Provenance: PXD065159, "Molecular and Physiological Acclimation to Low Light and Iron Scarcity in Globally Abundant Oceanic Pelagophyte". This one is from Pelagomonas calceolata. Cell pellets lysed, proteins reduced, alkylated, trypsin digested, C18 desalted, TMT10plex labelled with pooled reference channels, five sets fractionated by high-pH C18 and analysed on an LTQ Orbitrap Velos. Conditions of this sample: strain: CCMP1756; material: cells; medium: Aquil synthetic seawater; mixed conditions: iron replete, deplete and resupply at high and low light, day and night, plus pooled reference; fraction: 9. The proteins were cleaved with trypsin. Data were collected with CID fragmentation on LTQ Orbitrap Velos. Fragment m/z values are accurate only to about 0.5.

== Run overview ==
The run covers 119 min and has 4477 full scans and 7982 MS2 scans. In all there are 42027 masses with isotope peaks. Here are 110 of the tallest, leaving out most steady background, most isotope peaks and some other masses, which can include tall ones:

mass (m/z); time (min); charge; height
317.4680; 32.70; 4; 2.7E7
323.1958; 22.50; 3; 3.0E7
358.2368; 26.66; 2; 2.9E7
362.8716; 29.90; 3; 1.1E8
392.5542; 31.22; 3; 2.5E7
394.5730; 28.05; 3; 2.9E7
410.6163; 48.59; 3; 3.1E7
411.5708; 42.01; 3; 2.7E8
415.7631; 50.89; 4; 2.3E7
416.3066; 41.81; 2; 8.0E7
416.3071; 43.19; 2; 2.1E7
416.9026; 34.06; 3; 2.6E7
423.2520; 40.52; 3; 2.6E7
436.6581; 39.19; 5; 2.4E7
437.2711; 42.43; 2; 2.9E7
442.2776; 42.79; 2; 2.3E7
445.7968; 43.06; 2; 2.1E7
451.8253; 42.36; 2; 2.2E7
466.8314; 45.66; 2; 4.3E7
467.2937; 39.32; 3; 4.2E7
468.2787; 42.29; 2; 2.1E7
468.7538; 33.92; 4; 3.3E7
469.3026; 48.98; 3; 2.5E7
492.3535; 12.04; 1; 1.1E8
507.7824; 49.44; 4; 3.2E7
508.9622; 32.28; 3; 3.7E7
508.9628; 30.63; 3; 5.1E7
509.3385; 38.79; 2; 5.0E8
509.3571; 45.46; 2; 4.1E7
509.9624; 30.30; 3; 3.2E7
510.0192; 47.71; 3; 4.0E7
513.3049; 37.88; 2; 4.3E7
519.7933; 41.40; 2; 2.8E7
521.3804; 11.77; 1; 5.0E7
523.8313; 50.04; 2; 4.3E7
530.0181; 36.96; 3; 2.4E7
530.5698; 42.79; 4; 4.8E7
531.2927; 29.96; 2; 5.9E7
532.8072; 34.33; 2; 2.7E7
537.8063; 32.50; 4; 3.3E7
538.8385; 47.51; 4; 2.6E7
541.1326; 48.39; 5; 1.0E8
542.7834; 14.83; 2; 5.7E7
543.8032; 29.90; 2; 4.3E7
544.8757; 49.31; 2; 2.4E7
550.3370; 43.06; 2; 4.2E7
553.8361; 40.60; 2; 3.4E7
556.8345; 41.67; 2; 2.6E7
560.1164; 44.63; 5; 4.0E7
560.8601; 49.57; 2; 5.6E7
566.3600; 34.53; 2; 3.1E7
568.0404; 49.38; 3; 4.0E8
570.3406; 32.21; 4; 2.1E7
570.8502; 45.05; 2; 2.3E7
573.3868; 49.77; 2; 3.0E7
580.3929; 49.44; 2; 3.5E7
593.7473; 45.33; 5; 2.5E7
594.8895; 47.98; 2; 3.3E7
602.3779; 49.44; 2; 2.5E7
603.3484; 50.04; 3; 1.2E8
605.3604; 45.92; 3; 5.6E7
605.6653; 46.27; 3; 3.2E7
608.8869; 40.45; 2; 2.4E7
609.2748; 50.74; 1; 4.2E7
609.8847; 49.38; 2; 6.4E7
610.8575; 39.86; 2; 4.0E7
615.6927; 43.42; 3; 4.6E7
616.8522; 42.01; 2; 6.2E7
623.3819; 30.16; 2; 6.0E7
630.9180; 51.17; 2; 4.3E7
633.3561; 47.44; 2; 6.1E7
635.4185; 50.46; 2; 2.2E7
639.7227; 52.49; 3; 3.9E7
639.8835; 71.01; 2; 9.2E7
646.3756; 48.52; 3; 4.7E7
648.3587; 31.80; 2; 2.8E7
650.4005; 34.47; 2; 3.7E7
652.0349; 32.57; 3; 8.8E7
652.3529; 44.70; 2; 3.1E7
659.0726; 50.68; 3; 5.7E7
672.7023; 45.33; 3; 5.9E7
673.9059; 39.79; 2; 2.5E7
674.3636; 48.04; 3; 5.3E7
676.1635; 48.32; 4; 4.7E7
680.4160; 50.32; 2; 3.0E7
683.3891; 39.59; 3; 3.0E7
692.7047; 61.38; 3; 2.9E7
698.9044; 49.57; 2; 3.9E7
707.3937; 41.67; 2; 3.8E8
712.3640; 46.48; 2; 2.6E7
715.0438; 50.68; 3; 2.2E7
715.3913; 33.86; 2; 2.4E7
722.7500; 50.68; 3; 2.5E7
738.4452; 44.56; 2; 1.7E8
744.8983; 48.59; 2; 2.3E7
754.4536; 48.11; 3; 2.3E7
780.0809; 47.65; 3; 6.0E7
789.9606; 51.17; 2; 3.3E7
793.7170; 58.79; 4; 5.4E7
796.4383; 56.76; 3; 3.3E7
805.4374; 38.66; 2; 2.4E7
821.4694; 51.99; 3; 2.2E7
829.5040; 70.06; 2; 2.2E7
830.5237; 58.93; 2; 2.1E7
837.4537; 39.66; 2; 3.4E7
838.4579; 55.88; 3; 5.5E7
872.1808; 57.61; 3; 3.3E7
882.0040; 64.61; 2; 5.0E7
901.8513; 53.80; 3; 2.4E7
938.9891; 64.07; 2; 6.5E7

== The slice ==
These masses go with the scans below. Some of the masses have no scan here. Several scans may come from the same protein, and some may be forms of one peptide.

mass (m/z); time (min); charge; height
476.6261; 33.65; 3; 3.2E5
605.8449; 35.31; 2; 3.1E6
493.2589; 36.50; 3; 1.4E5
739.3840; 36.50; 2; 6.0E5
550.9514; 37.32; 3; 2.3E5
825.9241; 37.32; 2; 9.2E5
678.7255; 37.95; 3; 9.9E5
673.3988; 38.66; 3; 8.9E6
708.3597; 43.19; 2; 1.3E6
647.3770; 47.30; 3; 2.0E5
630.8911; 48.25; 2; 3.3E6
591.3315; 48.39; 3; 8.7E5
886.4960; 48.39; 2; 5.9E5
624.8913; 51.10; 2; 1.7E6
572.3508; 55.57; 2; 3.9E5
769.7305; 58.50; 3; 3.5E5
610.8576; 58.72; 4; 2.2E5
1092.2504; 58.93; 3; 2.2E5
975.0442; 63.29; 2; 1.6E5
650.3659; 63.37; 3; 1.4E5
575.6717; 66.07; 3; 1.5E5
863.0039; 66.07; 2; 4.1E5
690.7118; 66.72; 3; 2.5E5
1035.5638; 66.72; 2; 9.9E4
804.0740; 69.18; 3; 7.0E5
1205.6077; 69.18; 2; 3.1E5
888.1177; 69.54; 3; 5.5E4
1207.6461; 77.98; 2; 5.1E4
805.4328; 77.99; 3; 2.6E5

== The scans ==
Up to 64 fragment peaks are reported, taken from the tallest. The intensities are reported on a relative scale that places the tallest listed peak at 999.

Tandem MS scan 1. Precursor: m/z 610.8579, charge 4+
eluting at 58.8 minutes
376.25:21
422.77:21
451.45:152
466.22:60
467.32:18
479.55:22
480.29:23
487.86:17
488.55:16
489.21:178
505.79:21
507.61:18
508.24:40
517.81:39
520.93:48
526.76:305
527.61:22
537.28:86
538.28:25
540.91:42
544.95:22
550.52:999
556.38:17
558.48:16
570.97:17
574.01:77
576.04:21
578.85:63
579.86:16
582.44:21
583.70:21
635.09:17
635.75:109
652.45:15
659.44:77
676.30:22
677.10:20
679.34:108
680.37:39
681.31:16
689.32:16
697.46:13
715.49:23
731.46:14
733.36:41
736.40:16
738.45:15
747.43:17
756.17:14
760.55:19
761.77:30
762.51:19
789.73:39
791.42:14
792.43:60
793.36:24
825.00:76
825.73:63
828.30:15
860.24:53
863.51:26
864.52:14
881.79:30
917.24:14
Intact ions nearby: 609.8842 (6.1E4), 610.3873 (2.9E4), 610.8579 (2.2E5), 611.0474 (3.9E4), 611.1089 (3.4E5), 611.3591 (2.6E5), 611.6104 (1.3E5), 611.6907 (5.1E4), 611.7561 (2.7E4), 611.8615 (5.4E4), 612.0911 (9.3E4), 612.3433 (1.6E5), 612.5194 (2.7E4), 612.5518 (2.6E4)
Fragment assignments:
y3 466.22
y4 537.28
y6 679.34
y7 792.43
y8 863.51
b9 3+ 451.45
b11 3+ 526.76
b12 2+ 825.00
b12 3+ 550.52
b15 3+ 635.75
b10 3+ or y9 2+ 489.21
y3 M+1 467.32
y6 M+1 680.37
y7 M+1 793.36
y8 M+1 864.52
Peptide: (+229.16)-VLGGHDK(+229.16)ADILAIAAAYQR
Assignment confidence: 0.95

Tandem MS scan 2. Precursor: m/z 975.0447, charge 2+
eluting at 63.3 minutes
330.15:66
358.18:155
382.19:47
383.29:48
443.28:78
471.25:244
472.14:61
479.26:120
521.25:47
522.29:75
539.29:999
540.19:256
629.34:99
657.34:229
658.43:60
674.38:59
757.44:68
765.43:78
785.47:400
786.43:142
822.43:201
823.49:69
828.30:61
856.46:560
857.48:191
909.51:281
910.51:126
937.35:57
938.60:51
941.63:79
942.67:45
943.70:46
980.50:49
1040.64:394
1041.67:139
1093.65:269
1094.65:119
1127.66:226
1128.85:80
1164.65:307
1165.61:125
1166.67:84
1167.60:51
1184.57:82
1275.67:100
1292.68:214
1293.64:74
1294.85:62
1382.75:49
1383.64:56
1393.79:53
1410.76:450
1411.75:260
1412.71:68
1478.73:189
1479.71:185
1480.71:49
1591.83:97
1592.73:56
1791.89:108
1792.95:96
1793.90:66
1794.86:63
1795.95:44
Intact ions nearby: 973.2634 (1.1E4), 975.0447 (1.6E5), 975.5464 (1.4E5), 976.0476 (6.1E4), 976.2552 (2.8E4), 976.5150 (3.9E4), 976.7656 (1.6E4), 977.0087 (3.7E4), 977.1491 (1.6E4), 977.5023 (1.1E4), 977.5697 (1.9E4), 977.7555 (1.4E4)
Fragment assignments:
y5 539.29
y7 765.43
y8 822.43
y9 909.51
y10 980.50
y11 1093.65
y12 1164.65
y13 1292.68
y14 1478.73
y15 1591.83
b2 358.18
b3 471.25
b4 657.34
b5 785.47
b6 856.46
b8 1040.64
b9 1127.66
b10 1184.57
b12 1410.76
y5-H2O 521.25
y5-NH3 522.29
y13-NH3 1275.67
b12-NH3 1393.79
a2 330.15
a3 443.28
a4 629.34
a5 757.44
a7 941.63
a12 1382.75
b3 M+1 472.14
y5 M+1 540.19
b4 M+1 658.43
b5 M+1 786.43
y8 M+1 823.49
b6 M+1 857.48
y9 M+1 910.51
b8 M+1 1041.67
y11 M+1 1094.65
b9 M+1 1128.85
y12 M+1 1165.61
y13 M+1 1293.64
b12 M+1 1411.75
y14 M+1 1479.71
y15 M+1 1592.73
Peptide: (+229.16)-GALWQALASGPEPPVAR
Assignment confidence: 0.99

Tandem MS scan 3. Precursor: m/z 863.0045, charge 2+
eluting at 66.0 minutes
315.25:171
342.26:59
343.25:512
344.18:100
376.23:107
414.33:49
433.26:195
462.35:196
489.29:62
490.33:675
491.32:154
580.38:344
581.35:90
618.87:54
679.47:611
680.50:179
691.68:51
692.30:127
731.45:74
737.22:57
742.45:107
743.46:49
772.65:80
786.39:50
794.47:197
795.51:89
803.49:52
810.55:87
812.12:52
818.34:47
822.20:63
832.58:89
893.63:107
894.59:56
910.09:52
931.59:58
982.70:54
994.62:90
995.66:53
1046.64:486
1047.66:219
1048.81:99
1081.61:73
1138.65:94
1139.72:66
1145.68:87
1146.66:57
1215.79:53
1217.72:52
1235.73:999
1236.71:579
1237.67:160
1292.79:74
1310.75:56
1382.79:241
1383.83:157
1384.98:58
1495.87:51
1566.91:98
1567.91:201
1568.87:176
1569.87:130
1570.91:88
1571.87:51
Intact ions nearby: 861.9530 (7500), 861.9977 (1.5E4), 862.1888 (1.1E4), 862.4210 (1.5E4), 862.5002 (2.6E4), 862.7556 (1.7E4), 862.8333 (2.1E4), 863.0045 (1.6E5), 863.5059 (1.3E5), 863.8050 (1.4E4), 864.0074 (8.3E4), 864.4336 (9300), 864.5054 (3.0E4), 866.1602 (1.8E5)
Fragment assignments:
y1 376.23
y2 433.26
y3 580.38
y4 679.47
y5 794.47
y6 893.63
y7 994.62
y8 1081.61
y9 1138.65
y10 1235.73
y11 1382.79
b1 343.25
b2 490.33
b5 731.45
b6 832.58
b7 931.59
b8 1046.64
b9 1145.68
b10 1292.79
y10-H2O 1217.72
a1 315.25
a2 462.35
b2 M+1 491.32
y3 M+1 581.35
y4 M+1 680.50
y5 M+1 795.51
y6 M+1 894.59
y7 M+1 995.66
b8 M+1 1047.66
y9 M+1 1139.72
b9 M+1 1146.66
y10 M+1 1236.71
y11 M+1 1383.83
Peptide: (+229.16)-LFPGSTVDVFGK(+229.16)
Assignment confidence: 0.99

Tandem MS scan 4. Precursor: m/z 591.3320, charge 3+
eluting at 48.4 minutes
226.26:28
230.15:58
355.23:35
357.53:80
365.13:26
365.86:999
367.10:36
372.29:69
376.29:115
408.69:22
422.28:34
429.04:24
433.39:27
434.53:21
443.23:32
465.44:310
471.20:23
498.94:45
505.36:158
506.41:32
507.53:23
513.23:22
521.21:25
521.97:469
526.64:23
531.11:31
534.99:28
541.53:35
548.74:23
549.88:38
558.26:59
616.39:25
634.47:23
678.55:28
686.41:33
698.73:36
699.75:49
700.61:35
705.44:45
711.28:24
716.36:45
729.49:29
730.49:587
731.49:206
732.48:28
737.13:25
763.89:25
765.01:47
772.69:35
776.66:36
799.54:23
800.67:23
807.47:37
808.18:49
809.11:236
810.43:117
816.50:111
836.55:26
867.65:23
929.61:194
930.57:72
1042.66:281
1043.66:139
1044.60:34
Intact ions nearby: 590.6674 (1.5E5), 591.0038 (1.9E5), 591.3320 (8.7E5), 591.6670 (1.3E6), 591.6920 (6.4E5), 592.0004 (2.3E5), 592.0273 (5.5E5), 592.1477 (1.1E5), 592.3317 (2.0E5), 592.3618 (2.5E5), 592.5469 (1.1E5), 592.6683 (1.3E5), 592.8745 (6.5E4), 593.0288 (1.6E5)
Fragment assignments:
y1 376.29
y2 505.36
y4 730.49
y4 2+ 365.86
b2 372.29
b6 816.50
b7 929.61
b7 2+ 465.44
b8 1042.66
b8 2+ 521.97
y3-NH3 616.39
y2 M+1 506.41
y4 M+1 731.49
b7 M+1 930.57
b8 M+1 1043.66
Peptide: (+229.16)-AAEEADLIPQEK(+229.16)
Assignment confidence: 0.90

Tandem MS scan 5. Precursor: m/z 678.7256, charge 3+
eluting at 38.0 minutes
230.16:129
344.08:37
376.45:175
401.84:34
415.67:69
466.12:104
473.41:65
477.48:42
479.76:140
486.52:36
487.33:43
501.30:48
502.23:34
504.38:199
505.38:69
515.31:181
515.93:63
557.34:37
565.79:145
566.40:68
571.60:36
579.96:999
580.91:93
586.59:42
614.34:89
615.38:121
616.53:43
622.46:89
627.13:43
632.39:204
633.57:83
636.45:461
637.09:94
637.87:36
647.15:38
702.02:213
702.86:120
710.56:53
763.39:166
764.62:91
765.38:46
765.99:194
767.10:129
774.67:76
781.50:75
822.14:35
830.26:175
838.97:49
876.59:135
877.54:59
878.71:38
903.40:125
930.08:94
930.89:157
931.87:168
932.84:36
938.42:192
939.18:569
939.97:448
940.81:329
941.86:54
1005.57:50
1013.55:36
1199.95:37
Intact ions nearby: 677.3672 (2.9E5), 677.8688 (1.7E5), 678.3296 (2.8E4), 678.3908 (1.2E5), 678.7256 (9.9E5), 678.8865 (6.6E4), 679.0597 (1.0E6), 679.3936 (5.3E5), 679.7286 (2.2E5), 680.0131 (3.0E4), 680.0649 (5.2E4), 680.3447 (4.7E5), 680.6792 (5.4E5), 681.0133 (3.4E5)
Fragment assignments:
y1 376.45
y2 504.38
y3 632.39
y4 763.39
y5 876.59
y6 1005.57
y9 2+ 781.50
b1 344.08
b2 473.41
b4 2+ 479.76
b5 2+ 515.31
b6 2+ 579.96
b7 2+ 636.45
b8 2+ 702.02
b9 2+ 765.99
b10 2+ 830.26
y2-NH3 487.33
y3-H2O 614.34
y3-NH3 615.38
y2 M+1 505.38
y3-NH3 M+1 616.53
y3 M+1 633.57
y5 M+1 877.54
Peptide: (+229.16)-NEK(+229.16)QAELMQQK(+229.16)
Assignment confidence: 0.99

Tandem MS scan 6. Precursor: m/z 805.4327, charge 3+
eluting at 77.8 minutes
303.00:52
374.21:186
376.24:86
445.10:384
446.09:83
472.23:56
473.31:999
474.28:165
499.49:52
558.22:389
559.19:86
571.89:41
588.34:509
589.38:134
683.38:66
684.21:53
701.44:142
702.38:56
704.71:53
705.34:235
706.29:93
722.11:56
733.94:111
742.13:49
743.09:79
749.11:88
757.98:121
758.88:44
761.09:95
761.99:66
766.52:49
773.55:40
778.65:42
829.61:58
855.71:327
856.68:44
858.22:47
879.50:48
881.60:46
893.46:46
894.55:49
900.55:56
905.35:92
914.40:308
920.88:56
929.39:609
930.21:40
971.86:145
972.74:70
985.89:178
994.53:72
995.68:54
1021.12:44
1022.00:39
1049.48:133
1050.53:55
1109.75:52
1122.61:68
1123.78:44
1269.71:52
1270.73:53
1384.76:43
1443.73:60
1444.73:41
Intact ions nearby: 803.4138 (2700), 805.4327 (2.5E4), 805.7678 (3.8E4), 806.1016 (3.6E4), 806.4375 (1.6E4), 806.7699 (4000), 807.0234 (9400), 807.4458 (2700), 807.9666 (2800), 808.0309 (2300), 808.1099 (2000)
Fragment assignments:
y1 376.24
y2 473.31
y3 588.34
y4 701.44
y5 829.61
y6 900.55
y12 2+ 733.94
y14 2+ 855.71
y15 2+ 929.39
y16 2+ 985.89
y17 2+ 1021.12
b2 303.00
b3 374.21
b4 445.10
b5 558.22
b6 705.34
b9 1049.48
b13 1443.73
b14 2+ 757.98
b17 2+ 914.40
b18 2+ 971.86
b14-H2O 2+ 749.11
b17-H2O 2+ or b17-NH3 2+ 905.35
b4 M+1 446.09
y2 M+1 474.28
b5 M+1 559.19
y3 M+1 589.38
y4 M+1 702.38
b6 M+1 706.29
b9 M+1 1050.53
b13 M+1 1444.73
Peptide: (+42.01)-MEAALFQDTPALLAAQLDPK(+229.16)
Assignment confidence: 0.99

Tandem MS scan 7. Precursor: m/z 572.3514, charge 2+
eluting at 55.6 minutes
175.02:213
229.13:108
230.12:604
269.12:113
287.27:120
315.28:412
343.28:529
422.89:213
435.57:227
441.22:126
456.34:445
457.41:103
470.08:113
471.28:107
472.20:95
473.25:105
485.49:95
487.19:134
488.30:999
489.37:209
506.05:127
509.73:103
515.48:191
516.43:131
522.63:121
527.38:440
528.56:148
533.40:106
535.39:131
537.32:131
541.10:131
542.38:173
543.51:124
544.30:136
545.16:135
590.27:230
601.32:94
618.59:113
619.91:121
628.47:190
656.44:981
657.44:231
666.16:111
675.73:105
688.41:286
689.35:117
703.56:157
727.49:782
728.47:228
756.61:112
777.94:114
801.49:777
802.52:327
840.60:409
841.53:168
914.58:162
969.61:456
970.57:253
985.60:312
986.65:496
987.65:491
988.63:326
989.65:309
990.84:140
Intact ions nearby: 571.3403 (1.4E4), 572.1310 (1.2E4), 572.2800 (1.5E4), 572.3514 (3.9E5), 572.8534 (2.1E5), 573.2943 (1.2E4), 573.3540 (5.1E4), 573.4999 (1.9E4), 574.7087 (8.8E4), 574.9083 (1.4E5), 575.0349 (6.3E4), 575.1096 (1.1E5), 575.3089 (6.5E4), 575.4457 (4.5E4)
Fragment assignments:
y1 175.02
y4 488.30
y6 688.41
y7 801.49
b1 343.28
b2 456.34
b3 527.38
b4 656.44
b5 727.49
b6 840.60
b7 969.61
a1 315.28
a4 628.47
b2 M+1 457.41
y4 M+1 489.37
b3 M+1 528.56
b4 M+1 657.44
y6 M+1 689.35
b5 M+1 728.47
y7 M+1 802.52
b6 M+1 841.53
b7 M+1 970.57
Peptide: (+229.16)-ILAEALER
Assignment confidence: 0.99

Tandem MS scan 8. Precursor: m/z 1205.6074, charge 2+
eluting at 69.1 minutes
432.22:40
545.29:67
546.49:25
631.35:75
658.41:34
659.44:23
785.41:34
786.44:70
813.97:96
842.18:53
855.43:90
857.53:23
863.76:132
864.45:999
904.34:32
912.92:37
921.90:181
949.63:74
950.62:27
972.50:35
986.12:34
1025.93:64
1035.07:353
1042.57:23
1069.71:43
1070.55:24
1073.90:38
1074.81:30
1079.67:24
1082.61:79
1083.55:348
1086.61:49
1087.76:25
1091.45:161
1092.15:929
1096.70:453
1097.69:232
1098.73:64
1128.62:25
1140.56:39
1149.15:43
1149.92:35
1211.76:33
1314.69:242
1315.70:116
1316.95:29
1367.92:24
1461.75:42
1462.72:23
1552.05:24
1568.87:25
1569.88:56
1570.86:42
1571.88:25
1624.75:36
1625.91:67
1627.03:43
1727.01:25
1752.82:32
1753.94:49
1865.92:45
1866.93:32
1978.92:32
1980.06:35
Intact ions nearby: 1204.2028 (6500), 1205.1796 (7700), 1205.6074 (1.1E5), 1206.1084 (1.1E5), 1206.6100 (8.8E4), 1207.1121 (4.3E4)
Fragment assignments:
y4 432.22
y5 545.29
y6 658.41
y7 786.44
y8 949.63
y9 1096.70
y10 1211.76
y11 1568.87
y12 1625.91
y13 1727.01
y13 2+ 864.45
y14 2+ 921.90
y15 2+ 986.12
y17 2+ 1091.45
y18 2+ 1149.15
b7 785.41
b8 842.18
b10 1314.69
b11 1461.75
b12 1624.75
b13 1752.82
b14 1865.92
b15 1978.92
y9-NH3 1079.67
y13-H2O 2+ or y13-NH3 2+ 855.43
y5 M+1 546.49
y8 M+1 950.62
y9 M+1 1097.69
b10 M+1 1315.70
b11 M+1 1462.72
y12 M+1 1627.03
b14 M+1 1866.93
b15 M+1 1980.06
Peptide: (+42.01)-ADNPEDTGK(+229.16)DFYQILGISR
Assignment confidence: 0.99

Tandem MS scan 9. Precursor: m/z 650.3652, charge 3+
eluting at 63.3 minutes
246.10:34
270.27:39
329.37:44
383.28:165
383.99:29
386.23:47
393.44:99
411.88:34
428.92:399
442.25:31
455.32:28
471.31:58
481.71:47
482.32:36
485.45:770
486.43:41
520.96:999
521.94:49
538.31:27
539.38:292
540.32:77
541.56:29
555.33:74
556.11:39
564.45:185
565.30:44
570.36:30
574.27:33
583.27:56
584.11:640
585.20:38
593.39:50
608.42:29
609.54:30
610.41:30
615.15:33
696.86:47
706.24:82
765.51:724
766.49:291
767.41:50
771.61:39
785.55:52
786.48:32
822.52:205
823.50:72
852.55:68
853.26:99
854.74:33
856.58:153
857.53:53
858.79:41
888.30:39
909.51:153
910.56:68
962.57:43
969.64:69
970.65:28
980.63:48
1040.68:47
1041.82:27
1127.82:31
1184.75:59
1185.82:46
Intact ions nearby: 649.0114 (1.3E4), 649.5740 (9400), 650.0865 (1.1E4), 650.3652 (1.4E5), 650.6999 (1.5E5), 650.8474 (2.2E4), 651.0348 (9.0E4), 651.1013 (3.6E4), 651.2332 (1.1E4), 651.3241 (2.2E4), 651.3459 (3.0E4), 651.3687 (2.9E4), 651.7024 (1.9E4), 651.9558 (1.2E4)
The same neutral mass as scan 2, in a different charge state and at about the same time. The peaks in common include scan 2's b8, b9, b10, y5, y7, y8, y9 and y10.
Fragment assignments:
y4 442.25
y5 539.38
y5 2+ 270.27
y7 765.51
y7 2+ 383.28
y8 822.52
y8 2+ 411.88
y9 909.51
y9 2+ 455.32
y10 980.63
b3 471.31
b5 785.55
b5 2+ 393.44
b6 856.58
b6 2+ 428.92
b7 969.64
b7 2+ 485.45
b8 1040.68
b8 2+ 520.96
b9 1127.82
b9 2+ 564.45
b10 1184.75
b12 2+ 706.24
b15 2+ 852.55
y10-H2O 962.57
b10-H2O 2+ 584.11
y5 M+1 540.32
y7 M+1 766.49
b5 M+1 786.48
y8 M+1 823.50
b6 M+1 857.53
y9 M+1 910.56
b7 M+1 970.65
b8 M+1 1041.82
b10 M+1 1185.82
Peptide: (+229.16)-GALWQALASGPEPPVAR
Assignment confidence: 0.99

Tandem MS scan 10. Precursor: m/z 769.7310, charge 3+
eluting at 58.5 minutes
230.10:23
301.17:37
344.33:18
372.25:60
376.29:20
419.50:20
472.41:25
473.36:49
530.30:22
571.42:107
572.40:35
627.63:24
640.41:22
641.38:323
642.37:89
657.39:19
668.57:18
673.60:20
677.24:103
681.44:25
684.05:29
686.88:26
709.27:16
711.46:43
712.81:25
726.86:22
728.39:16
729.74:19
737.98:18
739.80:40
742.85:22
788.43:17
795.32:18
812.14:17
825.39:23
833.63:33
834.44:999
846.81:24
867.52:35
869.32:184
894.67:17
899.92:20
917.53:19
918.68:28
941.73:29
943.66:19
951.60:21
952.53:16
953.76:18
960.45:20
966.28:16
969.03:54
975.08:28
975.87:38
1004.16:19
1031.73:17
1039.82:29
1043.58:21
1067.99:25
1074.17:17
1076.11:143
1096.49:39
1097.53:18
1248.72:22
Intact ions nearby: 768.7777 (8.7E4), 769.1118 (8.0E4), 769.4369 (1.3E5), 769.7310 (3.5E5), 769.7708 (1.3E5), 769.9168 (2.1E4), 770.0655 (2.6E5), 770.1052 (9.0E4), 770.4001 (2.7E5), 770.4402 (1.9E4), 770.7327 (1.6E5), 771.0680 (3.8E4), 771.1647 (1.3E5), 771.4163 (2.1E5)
Fragment assignments:
y4 472.41
y5 571.42
y11 1248.72
b1 301.17
b2 372.25
b5 641.38
b8 2+ 530.30
b10 2+ 684.05
b14 2+ 869.32
b15 2+ 918.68
b16 2+ 975.08
y8-NH3 867.52
y5 M+1 572.40
b5 M+1 642.37
Peptide: (+229.16)-AAPGDFRDFC(+57.02)GPTDVLLAR
Assignment confidence: 0.98

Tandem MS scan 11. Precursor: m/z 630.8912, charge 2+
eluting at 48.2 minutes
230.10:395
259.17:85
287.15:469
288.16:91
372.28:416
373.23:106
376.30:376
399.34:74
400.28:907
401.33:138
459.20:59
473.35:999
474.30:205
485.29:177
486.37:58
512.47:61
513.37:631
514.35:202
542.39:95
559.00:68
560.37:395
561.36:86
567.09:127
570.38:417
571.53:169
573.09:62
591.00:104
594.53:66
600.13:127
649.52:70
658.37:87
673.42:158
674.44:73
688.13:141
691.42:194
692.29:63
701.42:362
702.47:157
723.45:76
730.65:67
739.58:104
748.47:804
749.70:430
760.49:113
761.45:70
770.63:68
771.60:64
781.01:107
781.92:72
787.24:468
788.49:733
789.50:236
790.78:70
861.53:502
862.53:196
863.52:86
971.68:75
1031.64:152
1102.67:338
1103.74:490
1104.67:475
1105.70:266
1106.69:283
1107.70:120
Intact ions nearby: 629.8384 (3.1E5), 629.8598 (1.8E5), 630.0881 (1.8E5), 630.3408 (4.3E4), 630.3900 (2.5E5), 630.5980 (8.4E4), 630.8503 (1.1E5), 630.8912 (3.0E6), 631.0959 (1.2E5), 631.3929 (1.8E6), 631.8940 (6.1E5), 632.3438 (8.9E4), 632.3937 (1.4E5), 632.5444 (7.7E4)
Fragment assignments:
y1 376.30
y2 473.35
y3 560.37
y4 691.42
y5 748.47
y6 861.53
b1 287.15
b2 400.28
b3 513.37
b4 570.38
b5 701.42
b6 788.49
a1 259.17
a2 372.28
a3 485.29
a6 760.49
y3-H2O or a4 542.39
y4-H2O or a5 673.42
b2 M+1 401.33
y2 M+1 474.30
b3 M+1 514.35
y3 M+1 561.36
b4 M+1 571.53
y4 M+1 692.29
b5 M+1 702.47
b6 M+1 789.50
y6 M+1 862.53
Peptide: (+229.16)-GIIGMSPK(+229.16)
Assignment confidence: 0.99

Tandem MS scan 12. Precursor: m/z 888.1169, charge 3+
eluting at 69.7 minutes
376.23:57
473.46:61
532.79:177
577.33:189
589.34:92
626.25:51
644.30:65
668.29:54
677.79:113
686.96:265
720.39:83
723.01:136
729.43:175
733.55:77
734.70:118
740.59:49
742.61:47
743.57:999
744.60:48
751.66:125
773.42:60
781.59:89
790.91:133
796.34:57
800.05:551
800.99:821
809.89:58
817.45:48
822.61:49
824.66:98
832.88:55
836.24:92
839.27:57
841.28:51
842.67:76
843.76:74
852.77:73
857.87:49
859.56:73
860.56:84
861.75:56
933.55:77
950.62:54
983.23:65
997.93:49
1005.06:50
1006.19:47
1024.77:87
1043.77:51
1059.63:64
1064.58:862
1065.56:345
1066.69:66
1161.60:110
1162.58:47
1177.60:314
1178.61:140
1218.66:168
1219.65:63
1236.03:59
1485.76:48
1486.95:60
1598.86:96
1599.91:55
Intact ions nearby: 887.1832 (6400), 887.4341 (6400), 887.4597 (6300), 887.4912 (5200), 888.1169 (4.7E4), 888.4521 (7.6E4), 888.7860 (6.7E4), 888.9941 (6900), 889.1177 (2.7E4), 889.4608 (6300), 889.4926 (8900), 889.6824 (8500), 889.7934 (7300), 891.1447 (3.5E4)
Fragment assignments:
y5 668.29
y6 781.59
y9 1064.58
y9 2+ 532.79
y10 1177.60
y10 2+ 589.34
y13 2+ 723.01
y14 2+ 751.66
y20 2+ 1043.77
b3 577.33
b6 860.56
b9 1161.60
b10 1218.66
b12 2+ 686.96
b13 1485.76
b13 2+ 743.57
b14 1598.86
b14 2+ 800.05
y14-H2O 2+ 742.61
b12-H2O 2+ 677.79
b13-H2O 2+ 734.70
b14-H2O 2+ 790.91
b6 M+1 861.75
y9 M+1 1065.56
b9 M+1 1162.58
y10 M+1 1178.61
b10 M+1 1219.65
b14 M+1 1599.91
Peptide: (+229.16)-VTFPGEGDEGPGIIPADIC(+57.02)FSVR
Assignment confidence: 0.90

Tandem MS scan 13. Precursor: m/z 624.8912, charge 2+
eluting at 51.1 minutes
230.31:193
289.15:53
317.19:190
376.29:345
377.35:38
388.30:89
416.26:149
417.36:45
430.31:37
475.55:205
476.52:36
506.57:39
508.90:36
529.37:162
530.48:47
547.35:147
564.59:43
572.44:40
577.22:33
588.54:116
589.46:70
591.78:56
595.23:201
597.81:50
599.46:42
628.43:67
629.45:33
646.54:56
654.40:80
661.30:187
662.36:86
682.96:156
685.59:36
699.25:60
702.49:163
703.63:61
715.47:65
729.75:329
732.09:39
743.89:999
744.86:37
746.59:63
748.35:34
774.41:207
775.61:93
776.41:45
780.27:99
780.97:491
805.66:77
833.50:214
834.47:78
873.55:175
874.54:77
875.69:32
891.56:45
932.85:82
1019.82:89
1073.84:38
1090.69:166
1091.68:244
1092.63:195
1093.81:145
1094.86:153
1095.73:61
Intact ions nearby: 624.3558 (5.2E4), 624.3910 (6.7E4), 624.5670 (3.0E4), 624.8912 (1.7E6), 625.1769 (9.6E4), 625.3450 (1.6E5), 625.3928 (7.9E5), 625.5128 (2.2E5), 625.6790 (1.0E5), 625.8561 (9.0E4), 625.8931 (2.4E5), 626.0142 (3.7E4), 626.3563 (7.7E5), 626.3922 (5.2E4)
Fragment assignments:
y1 376.29
y2 475.55
y3 588.54
y4 702.49
y5 833.50
b1 317.19
b2 416.26
b3 547.35
b4 661.30
b5 774.41
b6 873.55
b3-H2O 529.37
a1 289.15
a2 388.30
y1 M+1 377.35
y2 M+1 476.52
b3-H2O M+1 530.48
b4 M+1 662.36
y4 M+1 703.63
y5 M+1 834.47
b6 M+1 874.54
Peptide: (+229.16)-SVMNLVK(+229.16)
Assignment confidence: 0.99

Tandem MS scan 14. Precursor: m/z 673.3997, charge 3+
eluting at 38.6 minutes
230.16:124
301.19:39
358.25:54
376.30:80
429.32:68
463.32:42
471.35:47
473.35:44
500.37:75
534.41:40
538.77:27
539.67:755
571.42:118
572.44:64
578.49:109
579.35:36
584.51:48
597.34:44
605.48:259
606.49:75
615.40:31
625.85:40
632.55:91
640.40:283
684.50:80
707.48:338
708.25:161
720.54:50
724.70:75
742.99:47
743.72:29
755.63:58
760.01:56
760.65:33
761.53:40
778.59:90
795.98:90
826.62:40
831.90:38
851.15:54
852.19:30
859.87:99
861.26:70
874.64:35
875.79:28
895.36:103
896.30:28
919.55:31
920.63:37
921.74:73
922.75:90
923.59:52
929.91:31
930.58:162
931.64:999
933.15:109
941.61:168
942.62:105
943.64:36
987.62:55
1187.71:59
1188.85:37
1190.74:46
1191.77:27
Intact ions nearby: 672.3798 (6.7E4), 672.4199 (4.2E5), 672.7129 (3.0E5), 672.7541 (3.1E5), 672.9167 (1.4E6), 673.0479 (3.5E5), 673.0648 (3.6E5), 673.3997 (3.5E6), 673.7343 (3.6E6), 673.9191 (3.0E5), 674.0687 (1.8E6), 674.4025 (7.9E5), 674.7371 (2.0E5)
Fragment assignments:
y1 376.30
y2 463.32
y3 534.41
y4 605.48
y5 720.54
y6 2+ 539.67
y8 2+ 632.55
y10 2+ 724.70
y11 2+ 760.01
y13 2+ 859.87
b1 301.19
b2 429.32
b3 500.37
b4 571.42
b5 684.50
b6 755.63
b7 826.62
b8 941.61
b8 2+ 471.35
b10 2+ 707.48
b11 2+ 742.99
b12 2+ 778.59
y4 M+1 606.49
b8 M+1 942.62
Peptide: (+229.16)-AQAAIAADK(+229.16)DAASK(+229.16)
Assignment confidence: 0.99

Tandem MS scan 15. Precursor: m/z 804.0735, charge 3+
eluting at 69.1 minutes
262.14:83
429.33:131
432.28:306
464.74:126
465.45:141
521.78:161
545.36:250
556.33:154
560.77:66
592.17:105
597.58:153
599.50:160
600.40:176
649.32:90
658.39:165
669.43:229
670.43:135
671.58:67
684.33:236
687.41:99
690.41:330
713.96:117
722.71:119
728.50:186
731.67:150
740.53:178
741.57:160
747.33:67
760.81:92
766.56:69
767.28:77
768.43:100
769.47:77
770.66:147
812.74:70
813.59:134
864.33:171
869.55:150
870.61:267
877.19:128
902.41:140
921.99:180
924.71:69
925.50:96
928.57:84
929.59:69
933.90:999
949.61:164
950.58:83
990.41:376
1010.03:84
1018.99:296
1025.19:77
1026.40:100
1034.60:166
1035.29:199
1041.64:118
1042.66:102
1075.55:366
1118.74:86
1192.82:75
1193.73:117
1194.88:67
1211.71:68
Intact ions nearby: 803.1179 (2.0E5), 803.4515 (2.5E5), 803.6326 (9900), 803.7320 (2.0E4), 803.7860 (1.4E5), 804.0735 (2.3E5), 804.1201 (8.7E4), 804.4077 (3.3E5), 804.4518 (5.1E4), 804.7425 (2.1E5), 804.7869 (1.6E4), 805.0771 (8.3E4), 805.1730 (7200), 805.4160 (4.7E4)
The same neutral mass as scan 8, at another charge and at about the same time. The peaks in common include that scan's y4, y5, y6, y8, y10, y13 2+ and y14 2+.
Fragment assignments:
y2 262.14
y4 432.28
y5 545.36
y6 658.39
y8 949.61
y10 1211.71
y12 2+ 813.59
y13 2+ 864.33
y14 2+ 921.99
y16 2+ 1034.60
y16 3+ 690.41
y18 3+ 766.56
b6 684.33
b9 2+ 600.40
b11 2+ 731.67
b13 2+ 877.19
b14 2+ 933.90
b15 2+ 990.41
b16 2+ 1018.99
b18 2+ 1118.74
b7-H2O 767.28
y8 M+1 950.58
Peptide: (+42.01)-ADNPEDTGK(+229.16)DFYQILGISR
Assignment confidence: 0.99

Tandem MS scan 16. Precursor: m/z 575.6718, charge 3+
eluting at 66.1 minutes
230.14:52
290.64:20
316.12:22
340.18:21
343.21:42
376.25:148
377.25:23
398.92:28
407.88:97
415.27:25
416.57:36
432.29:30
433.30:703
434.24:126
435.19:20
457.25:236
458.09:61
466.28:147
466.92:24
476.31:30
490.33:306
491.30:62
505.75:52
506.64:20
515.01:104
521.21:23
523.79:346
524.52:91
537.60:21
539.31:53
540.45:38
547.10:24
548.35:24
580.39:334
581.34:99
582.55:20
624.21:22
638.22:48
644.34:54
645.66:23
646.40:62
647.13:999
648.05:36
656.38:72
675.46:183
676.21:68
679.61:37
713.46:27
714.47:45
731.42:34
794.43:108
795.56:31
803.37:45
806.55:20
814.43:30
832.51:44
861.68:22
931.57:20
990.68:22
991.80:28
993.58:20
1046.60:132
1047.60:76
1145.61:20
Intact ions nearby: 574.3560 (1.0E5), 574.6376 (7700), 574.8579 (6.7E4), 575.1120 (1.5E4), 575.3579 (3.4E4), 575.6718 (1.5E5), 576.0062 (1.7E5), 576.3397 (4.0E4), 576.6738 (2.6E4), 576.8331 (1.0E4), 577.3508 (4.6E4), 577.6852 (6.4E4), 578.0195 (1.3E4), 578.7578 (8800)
Same neutral mass as scan 3, at another charge and at about the same time. Recurring here: that scan's b6, b7, b8, b9, y1, y2, y3 and y5.
Fragment assignments:
y1 376.25
y2 433.30
y3 580.39
y4 2+ 340.18
y5 794.43
b1 343.21
b2 490.33
b4 644.34
b5 731.42
b6 832.51
b7 931.57
b7 2+ 466.28
b8 1046.60
b8 2+ 523.79
b9 1145.61
b10 2+ 647.13
b11 2+ 675.46
y2-H2O 415.27
b5-H2O 713.46
b6-H2O 814.43
b6-H2O 2+ 407.88
b7-H2O 2+ 457.25
b8-H2O 2+ 515.01
y1 M+1 377.25
y2 M+1 434.24
b2 M+1 491.30
y3 M+1 581.34
y5 M+1 795.56
b8 M+1 1047.60
Peptide: (+229.16)-LFPGSTVDVFGK(+229.16)
Assignment confidence: 0.99

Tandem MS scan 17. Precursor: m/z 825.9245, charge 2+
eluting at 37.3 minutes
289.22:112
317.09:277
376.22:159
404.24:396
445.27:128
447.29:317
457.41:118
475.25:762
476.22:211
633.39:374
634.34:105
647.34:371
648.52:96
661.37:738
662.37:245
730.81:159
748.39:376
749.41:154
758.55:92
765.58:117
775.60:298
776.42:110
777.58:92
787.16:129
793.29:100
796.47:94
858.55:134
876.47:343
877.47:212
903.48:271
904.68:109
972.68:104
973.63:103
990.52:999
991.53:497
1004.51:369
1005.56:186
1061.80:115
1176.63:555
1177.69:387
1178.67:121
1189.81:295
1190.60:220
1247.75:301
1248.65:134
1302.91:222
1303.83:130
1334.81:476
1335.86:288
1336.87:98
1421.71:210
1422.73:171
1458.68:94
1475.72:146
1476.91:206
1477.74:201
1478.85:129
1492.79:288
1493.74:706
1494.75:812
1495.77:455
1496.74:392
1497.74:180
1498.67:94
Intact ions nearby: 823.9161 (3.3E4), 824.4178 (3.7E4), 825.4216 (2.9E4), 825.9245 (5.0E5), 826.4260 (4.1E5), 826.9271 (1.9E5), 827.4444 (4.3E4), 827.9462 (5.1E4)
Fragment assignments:
y6 647.34
y8 903.48
y9 990.52
y10 1176.63
y11 1247.75
y12 1334.81
b1 317.09
b2 404.24
b3 475.25
b4 661.37
b5 748.39
b6 876.47
b7 1004.51
y4-NH3 445.27
b3-H2O 457.41
b12-H2O 1458.68
a1 289.22
a2 376.22
a3 447.29
a4 633.39
b3 M+1 476.22
y6 M+1 648.52
b4 M+1 662.37
b5 M+1 749.41
b6 M+1 877.47
y9 M+1 991.53
b7 M+1 1005.56
y10 M+1 1177.69
y11 M+1 1248.65
y12 M+1 1335.86
Peptide: (+229.16)-SSAWSQQGQLSSR
Assignment confidence: 0.99

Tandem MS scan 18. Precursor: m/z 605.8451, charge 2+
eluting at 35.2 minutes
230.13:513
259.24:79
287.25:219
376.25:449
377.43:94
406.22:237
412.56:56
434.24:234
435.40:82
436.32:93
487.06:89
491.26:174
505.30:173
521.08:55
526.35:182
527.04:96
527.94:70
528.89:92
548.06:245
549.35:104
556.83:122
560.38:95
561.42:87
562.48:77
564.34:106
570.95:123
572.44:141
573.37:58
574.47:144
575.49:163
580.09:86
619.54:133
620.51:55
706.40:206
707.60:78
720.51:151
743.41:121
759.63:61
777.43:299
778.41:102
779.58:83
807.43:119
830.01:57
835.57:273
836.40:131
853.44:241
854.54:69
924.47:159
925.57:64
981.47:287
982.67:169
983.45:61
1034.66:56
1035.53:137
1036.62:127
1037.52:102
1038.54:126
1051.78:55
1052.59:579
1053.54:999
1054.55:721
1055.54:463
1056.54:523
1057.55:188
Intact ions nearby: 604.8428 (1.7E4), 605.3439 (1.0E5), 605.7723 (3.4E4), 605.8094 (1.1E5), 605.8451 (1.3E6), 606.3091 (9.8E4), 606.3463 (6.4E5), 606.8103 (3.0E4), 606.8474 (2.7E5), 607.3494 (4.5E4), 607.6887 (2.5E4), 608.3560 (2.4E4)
Fragment assignments:
y1 376.25
y2 505.30
y4 720.51
y5 777.43
y6 924.47
b1 287.25
b2 434.24
b3 491.26
b5 706.40
a1 259.24
a2 406.22
a4 564.34
a6 807.43
y1 M+1 377.43
b2 M+1 435.40
y5 M+1 778.41
y6 M+1 925.57
Peptide: (+229.16)-GFGTNEK(+229.16)
Assignment confidence: 0.99

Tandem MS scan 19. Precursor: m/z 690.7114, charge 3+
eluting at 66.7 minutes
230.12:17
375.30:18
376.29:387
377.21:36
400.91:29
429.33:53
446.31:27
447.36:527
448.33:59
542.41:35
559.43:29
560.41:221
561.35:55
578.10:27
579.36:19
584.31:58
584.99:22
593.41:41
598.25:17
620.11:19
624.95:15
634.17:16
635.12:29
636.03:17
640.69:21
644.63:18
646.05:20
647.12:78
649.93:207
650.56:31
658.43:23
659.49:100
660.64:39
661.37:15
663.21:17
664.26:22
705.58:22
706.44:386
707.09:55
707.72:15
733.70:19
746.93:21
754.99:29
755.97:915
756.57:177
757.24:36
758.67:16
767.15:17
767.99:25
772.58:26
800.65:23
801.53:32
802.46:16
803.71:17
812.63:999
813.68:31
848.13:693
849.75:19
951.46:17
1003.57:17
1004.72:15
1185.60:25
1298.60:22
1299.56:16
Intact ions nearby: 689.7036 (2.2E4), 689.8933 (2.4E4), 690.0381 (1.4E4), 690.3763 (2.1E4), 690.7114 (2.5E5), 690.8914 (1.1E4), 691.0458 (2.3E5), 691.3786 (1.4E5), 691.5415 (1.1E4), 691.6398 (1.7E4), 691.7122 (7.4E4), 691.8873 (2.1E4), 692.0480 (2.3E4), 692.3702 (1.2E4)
Fragment assignments:
y1 376.29
y2 447.36
y3 560.41
y4 659.49
y5 772.58
b9 1185.60
b9 2+ 593.41
b10 1298.60
b10 2+ 649.93
b11 2+ 706.44
b12 2+ 755.97
b13 2+ 812.63
b14 2+ 848.13
y2-H2O 429.33
y3-H2O 542.41
b9-H2O 2+ 584.31
b12-H2O 2+ 746.93
y1 M+1 377.21
y2 M+1 448.33
y3 M+1 561.35
y4 M+1 660.64
b10 M+1 1299.56
Peptide: (+229.16)-GM(+15.99)GTDEDSFILVLAK(+229.16)
Assignment confidence: 0.99

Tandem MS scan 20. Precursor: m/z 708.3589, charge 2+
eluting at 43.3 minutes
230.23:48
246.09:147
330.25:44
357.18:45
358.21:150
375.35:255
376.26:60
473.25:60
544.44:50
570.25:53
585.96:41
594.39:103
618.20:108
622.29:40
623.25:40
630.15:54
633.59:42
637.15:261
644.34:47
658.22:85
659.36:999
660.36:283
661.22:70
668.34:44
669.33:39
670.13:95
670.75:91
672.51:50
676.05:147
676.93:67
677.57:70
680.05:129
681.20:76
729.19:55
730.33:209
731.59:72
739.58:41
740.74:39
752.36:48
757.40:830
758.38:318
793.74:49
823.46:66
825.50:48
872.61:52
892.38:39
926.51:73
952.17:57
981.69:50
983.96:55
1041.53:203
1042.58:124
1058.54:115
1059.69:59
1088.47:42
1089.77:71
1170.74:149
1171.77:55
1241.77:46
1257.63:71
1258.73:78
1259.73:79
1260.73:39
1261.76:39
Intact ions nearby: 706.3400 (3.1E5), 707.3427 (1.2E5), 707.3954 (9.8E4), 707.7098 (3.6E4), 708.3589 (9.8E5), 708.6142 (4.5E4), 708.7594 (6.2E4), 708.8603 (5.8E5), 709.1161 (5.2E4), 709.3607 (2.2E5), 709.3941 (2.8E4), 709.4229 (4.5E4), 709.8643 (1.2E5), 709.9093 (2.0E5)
Fragment assignments:
y2 246.09
y3 375.35
y7 757.40
y9 1058.54
b1 358.21
b2 544.44
b3 659.36
b4 730.33
b6 926.51
b7 1041.53
b8 1170.74
b9 1241.77
y3-H2O 357.18
y4-NH3 473.25
y6-H2O 668.34
a1 330.25
y3 M+1 376.26
b3 M+1 660.36
y7 M+1 758.38
b7 M+1 1042.58
y9 M+1 1059.69
b8 M+1 1171.77
Peptide: (+229.16)-QWDAPVDEAR
Assignment confidence: 0.99

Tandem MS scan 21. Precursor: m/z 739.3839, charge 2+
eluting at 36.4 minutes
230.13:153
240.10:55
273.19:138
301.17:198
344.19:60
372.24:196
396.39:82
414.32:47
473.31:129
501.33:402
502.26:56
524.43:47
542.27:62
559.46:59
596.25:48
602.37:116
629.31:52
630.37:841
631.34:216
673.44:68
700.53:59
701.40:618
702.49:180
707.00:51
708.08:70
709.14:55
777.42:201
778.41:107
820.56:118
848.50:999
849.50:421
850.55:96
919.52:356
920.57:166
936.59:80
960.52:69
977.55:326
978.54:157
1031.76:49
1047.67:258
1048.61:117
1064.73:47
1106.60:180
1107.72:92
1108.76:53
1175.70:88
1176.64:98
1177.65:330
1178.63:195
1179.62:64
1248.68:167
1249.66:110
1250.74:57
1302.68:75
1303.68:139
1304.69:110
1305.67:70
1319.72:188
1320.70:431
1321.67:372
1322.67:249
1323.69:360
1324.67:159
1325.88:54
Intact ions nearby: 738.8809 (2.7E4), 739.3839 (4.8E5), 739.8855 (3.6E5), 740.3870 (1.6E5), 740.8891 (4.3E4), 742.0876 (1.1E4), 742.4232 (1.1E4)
Fragment assignments:
y4 559.46
y6 777.42
y7 848.50
y8 977.55
y9 1106.60
y10 1177.65
b1 301.17
b2 372.24
b3 501.33
b5 701.40
b7 919.52
b8 1047.67
b9 1175.70
b10 1303.68
y3-NH3 414.32
y4-NH3 542.27
y8-NH3 960.52
a1 273.19
a2 344.19
a3 473.31
a4 602.37
a5 673.44
y5 or b4 630.37
b3 M+1 502.26
b5 M+1 702.49
y6 M+1 778.41
y7 M+1 849.50
b7 M+1 920.57
y8 M+1 978.54
b8 M+1 1048.61
y9 M+1 1107.72
y10 M+1 1178.63
b10 M+1 1304.69
Peptide: (+229.16)-AAEEAFAQQQR
Assignment confidence: 0.99

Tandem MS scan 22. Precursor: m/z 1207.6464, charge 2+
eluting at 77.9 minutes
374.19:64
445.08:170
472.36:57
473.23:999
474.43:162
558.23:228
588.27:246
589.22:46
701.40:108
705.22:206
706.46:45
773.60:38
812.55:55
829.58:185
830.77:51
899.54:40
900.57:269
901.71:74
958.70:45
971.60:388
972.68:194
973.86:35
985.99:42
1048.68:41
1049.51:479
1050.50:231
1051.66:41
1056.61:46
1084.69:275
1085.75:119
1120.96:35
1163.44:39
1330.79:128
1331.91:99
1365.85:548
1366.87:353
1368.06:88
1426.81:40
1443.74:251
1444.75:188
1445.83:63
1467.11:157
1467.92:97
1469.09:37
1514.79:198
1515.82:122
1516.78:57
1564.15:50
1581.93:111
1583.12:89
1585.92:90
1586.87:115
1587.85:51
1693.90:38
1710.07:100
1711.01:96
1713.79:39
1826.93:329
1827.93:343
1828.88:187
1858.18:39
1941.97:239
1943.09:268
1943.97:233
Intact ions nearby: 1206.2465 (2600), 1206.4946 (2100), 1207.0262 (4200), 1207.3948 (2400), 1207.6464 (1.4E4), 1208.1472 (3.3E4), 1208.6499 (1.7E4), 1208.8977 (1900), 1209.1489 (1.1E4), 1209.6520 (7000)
Same neutral mass as scan 6, in a different charge state and at about the same time. The peaks in common include that scan's b6, b9, b13, y2, y3, y4, y5 and y6.
Fragment assignments:
y2 473.23
y3 588.27
y4 701.40
y5 829.58
y6 900.57
y7 971.60
y8 1084.69
y11 1365.85
y13 1581.93
y14 1710.07
y18 2+ 1056.61
b3 374.19
b4 445.08
b5 558.23
b6 705.22
b9 1049.51
b12 1330.79
b13 1443.74
b14 1514.79
b15 1585.92
b16 1713.79
b17 1826.93
b18 1941.97
y5-NH3 812.55
b13-NH3 1426.81
y2 M+1 474.43
y3 M+1 589.22
y5 M+1 830.77
y6 M+1 901.71
y7 M+1 972.68
b9 M+1 1050.50
y8 M+1 1085.75
b12 M+1 1331.91
y11 M+1 1366.87
b13 M+1 1444.75
b14 M+1 1515.82
y13 M+1 1583.12
y14 M+1 1711.01
b17 M+1 1827.93
b18 M+1 1943.09
Peptide: (+42.01)-MEAALFQDTPALLAAQLDPK(+229.16)
Assignment confidence: 0.99

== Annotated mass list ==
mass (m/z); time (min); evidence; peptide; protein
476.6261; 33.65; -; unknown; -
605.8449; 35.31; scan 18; (+229.16)-GFGTNEK(+229.16); Annexin (A0A7S4E6L5)
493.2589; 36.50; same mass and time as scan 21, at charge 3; (+229.16)-AAEEAFAQQQR; Importin N-terminal domain-containing protein (A0A7S3ZPF3)
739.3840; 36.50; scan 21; (+229.16)-AAEEAFAQQQR; Importin N-terminal domain-containing protein (A0A7S3ZPF3)
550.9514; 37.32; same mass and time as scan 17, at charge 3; (+229.16)-SSAWSQQGQLSSR; FACT complex subunit (A0A8J2SZB0)
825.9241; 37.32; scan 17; (+229.16)-SSAWSQQGQLSSR; FACT complex subunit (A0A8J2SZB0)
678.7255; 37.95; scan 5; (+229.16)-NEK(+229.16)QAELMQQK(+229.16); FACT complex subunit (A0A8J2SZB0)
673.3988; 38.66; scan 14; (+229.16)-AQAAIAADK(+229.16)DAASK(+229.16); Ribosomal protein L30 ferredoxin-like fold domain-containing protein (A0A7S4E8W3)
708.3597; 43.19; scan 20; (+229.16)-QWDAPVDEAR; Annexin (A0A7S4E6L5)
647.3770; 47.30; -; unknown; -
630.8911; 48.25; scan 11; (+229.16)-GIIGMSPK(+229.16); Ribosomal protein L30 ferredoxin-like fold domain-containing protein (A0A7S4E8W3)
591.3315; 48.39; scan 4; (+229.16)-AAEEADLIPQEK(+229.16); FACT complex subunit (A0A8J2SZB0)
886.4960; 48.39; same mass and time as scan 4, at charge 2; (+229.16)-AAEEADLIPQEK(+229.16); FACT complex subunit (A0A8J2SZB0)
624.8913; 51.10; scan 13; (+229.16)-SVMNLVK(+229.16); FACT complex subunit (A0A8J2SZB0)
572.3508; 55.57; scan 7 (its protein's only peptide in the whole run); (+229.16)-ILAEALER; Uncharacterized protein (A0A8J2WWP8) (rests on one peptide)
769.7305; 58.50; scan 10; (+229.16)-AAPGDFRDFC(+57.02)GPTDVLLAR; Nucleoside diphosphate kinase-like domain-containing protein (A0A7S4A4J2)
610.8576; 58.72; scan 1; (+229.16)-VLGGHDK(+229.16)ADILAIAAAYQR; Annexin (A0A7S4E6L5)
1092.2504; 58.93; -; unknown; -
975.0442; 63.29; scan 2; (+229.16)-GALWQALASGPEPPVAR; Importin N-terminal domain-containing protein (A0A7S3ZPF3)
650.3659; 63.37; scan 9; (+229.16)-GALWQALASGPEPPVAR; Importin N-terminal domain-containing protein (A0A7S3ZPF3)
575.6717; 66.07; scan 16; (+229.16)-LFPGSTVDVFGK(+229.16); Nucleoside diphosphate kinase-like domain-containing protein (A0A7S4A4J2)
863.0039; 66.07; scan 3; (+229.16)-LFPGSTVDVFGK(+229.16); Nucleoside diphosphate kinase-like domain-containing protein (A0A7S4A4J2)
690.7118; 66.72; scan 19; (+229.16)-GM(+15.99)GTDEDSFILVLAK(+229.16); Annexin (A0A7S4E6L5)
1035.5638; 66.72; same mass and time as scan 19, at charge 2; (+229.16)-GM(+15.99)GTDEDSFILVLAK(+229.16); Annexin (A0A7S4E6L5)
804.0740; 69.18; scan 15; (+42.01)-ADNPEDTGK(+229.16)DFYQILGISR; J domain-containing protein (A0A7S3ZLC2)
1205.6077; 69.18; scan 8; (+42.01)-ADNPEDTGK(+229.16)DFYQILGISR; J domain-containing protein (A0A7S3ZLC2)
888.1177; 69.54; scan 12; (+229.16)-VTFPGEGDEGPGIIPADIC(+57.02)FSVR; J domain-containing protein (A0A7S3ZLC2)
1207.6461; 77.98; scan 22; (+42.01)-MEAALFQDTPALLAAQLDPK(+229.16); Importin N-terminal domain-containing protein (A0A7S3ZPF3)
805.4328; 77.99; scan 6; (+42.01)-MEAALFQDTPALLAAQLDPK(+229.16); Importin N-terminal domain-containing protein (A0A7S3ZPF3)

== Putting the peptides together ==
- Scans 1, 18, 19 and 20: 4 peptides of Annexin (PCAL00307_LOCUS8273, A0A7S4E6L5). These scans cover residues 219-228, 316-322, 585-599 and 668-686 of its 837 residues.
- Scans 2, 6, 9, 21 and 22: 3 peptides of Importin N-terminal domain-containing protein (PCAL00307_LOCUS4952, A0A7S3ZPF3). These scans cover residues 1-20, 24-34 and 91-107 of its 1177 residues.
- Scans 3, 10 and 16: 2 peptides of Nucleoside diphosphate kinase-like domain-containing protein (PCAL00307_LOCUS18829, A0A7S4A4J2). These scans cover residues 61-72 and 278-296 of its 340 residues.
- Scans 4, 5, 13 and 17: 4 peptides of FACT complex subunit (PECAL_5P09550, A0A8J2SZB0). These scans cover residues 483-493, 502-514, 647-658 and 945-951 of its 1027 residues.
- Scans 8, 12 and 15: 2 peptides of J domain-containing protein (PCAL00307_LOCUS2298, A0A7S3ZLC2). These scans cover residues 2-20 and 201-223 of its 320 residues.
- Scans 11 and 14: 2 peptides of Ribosomal protein L30 ferredoxin-like fold domain-containing protein (PCAL00307_LOCUS12608, A0A7S4E8W3). These scans cover residues 14-27 and 87-94 of its 238 residues.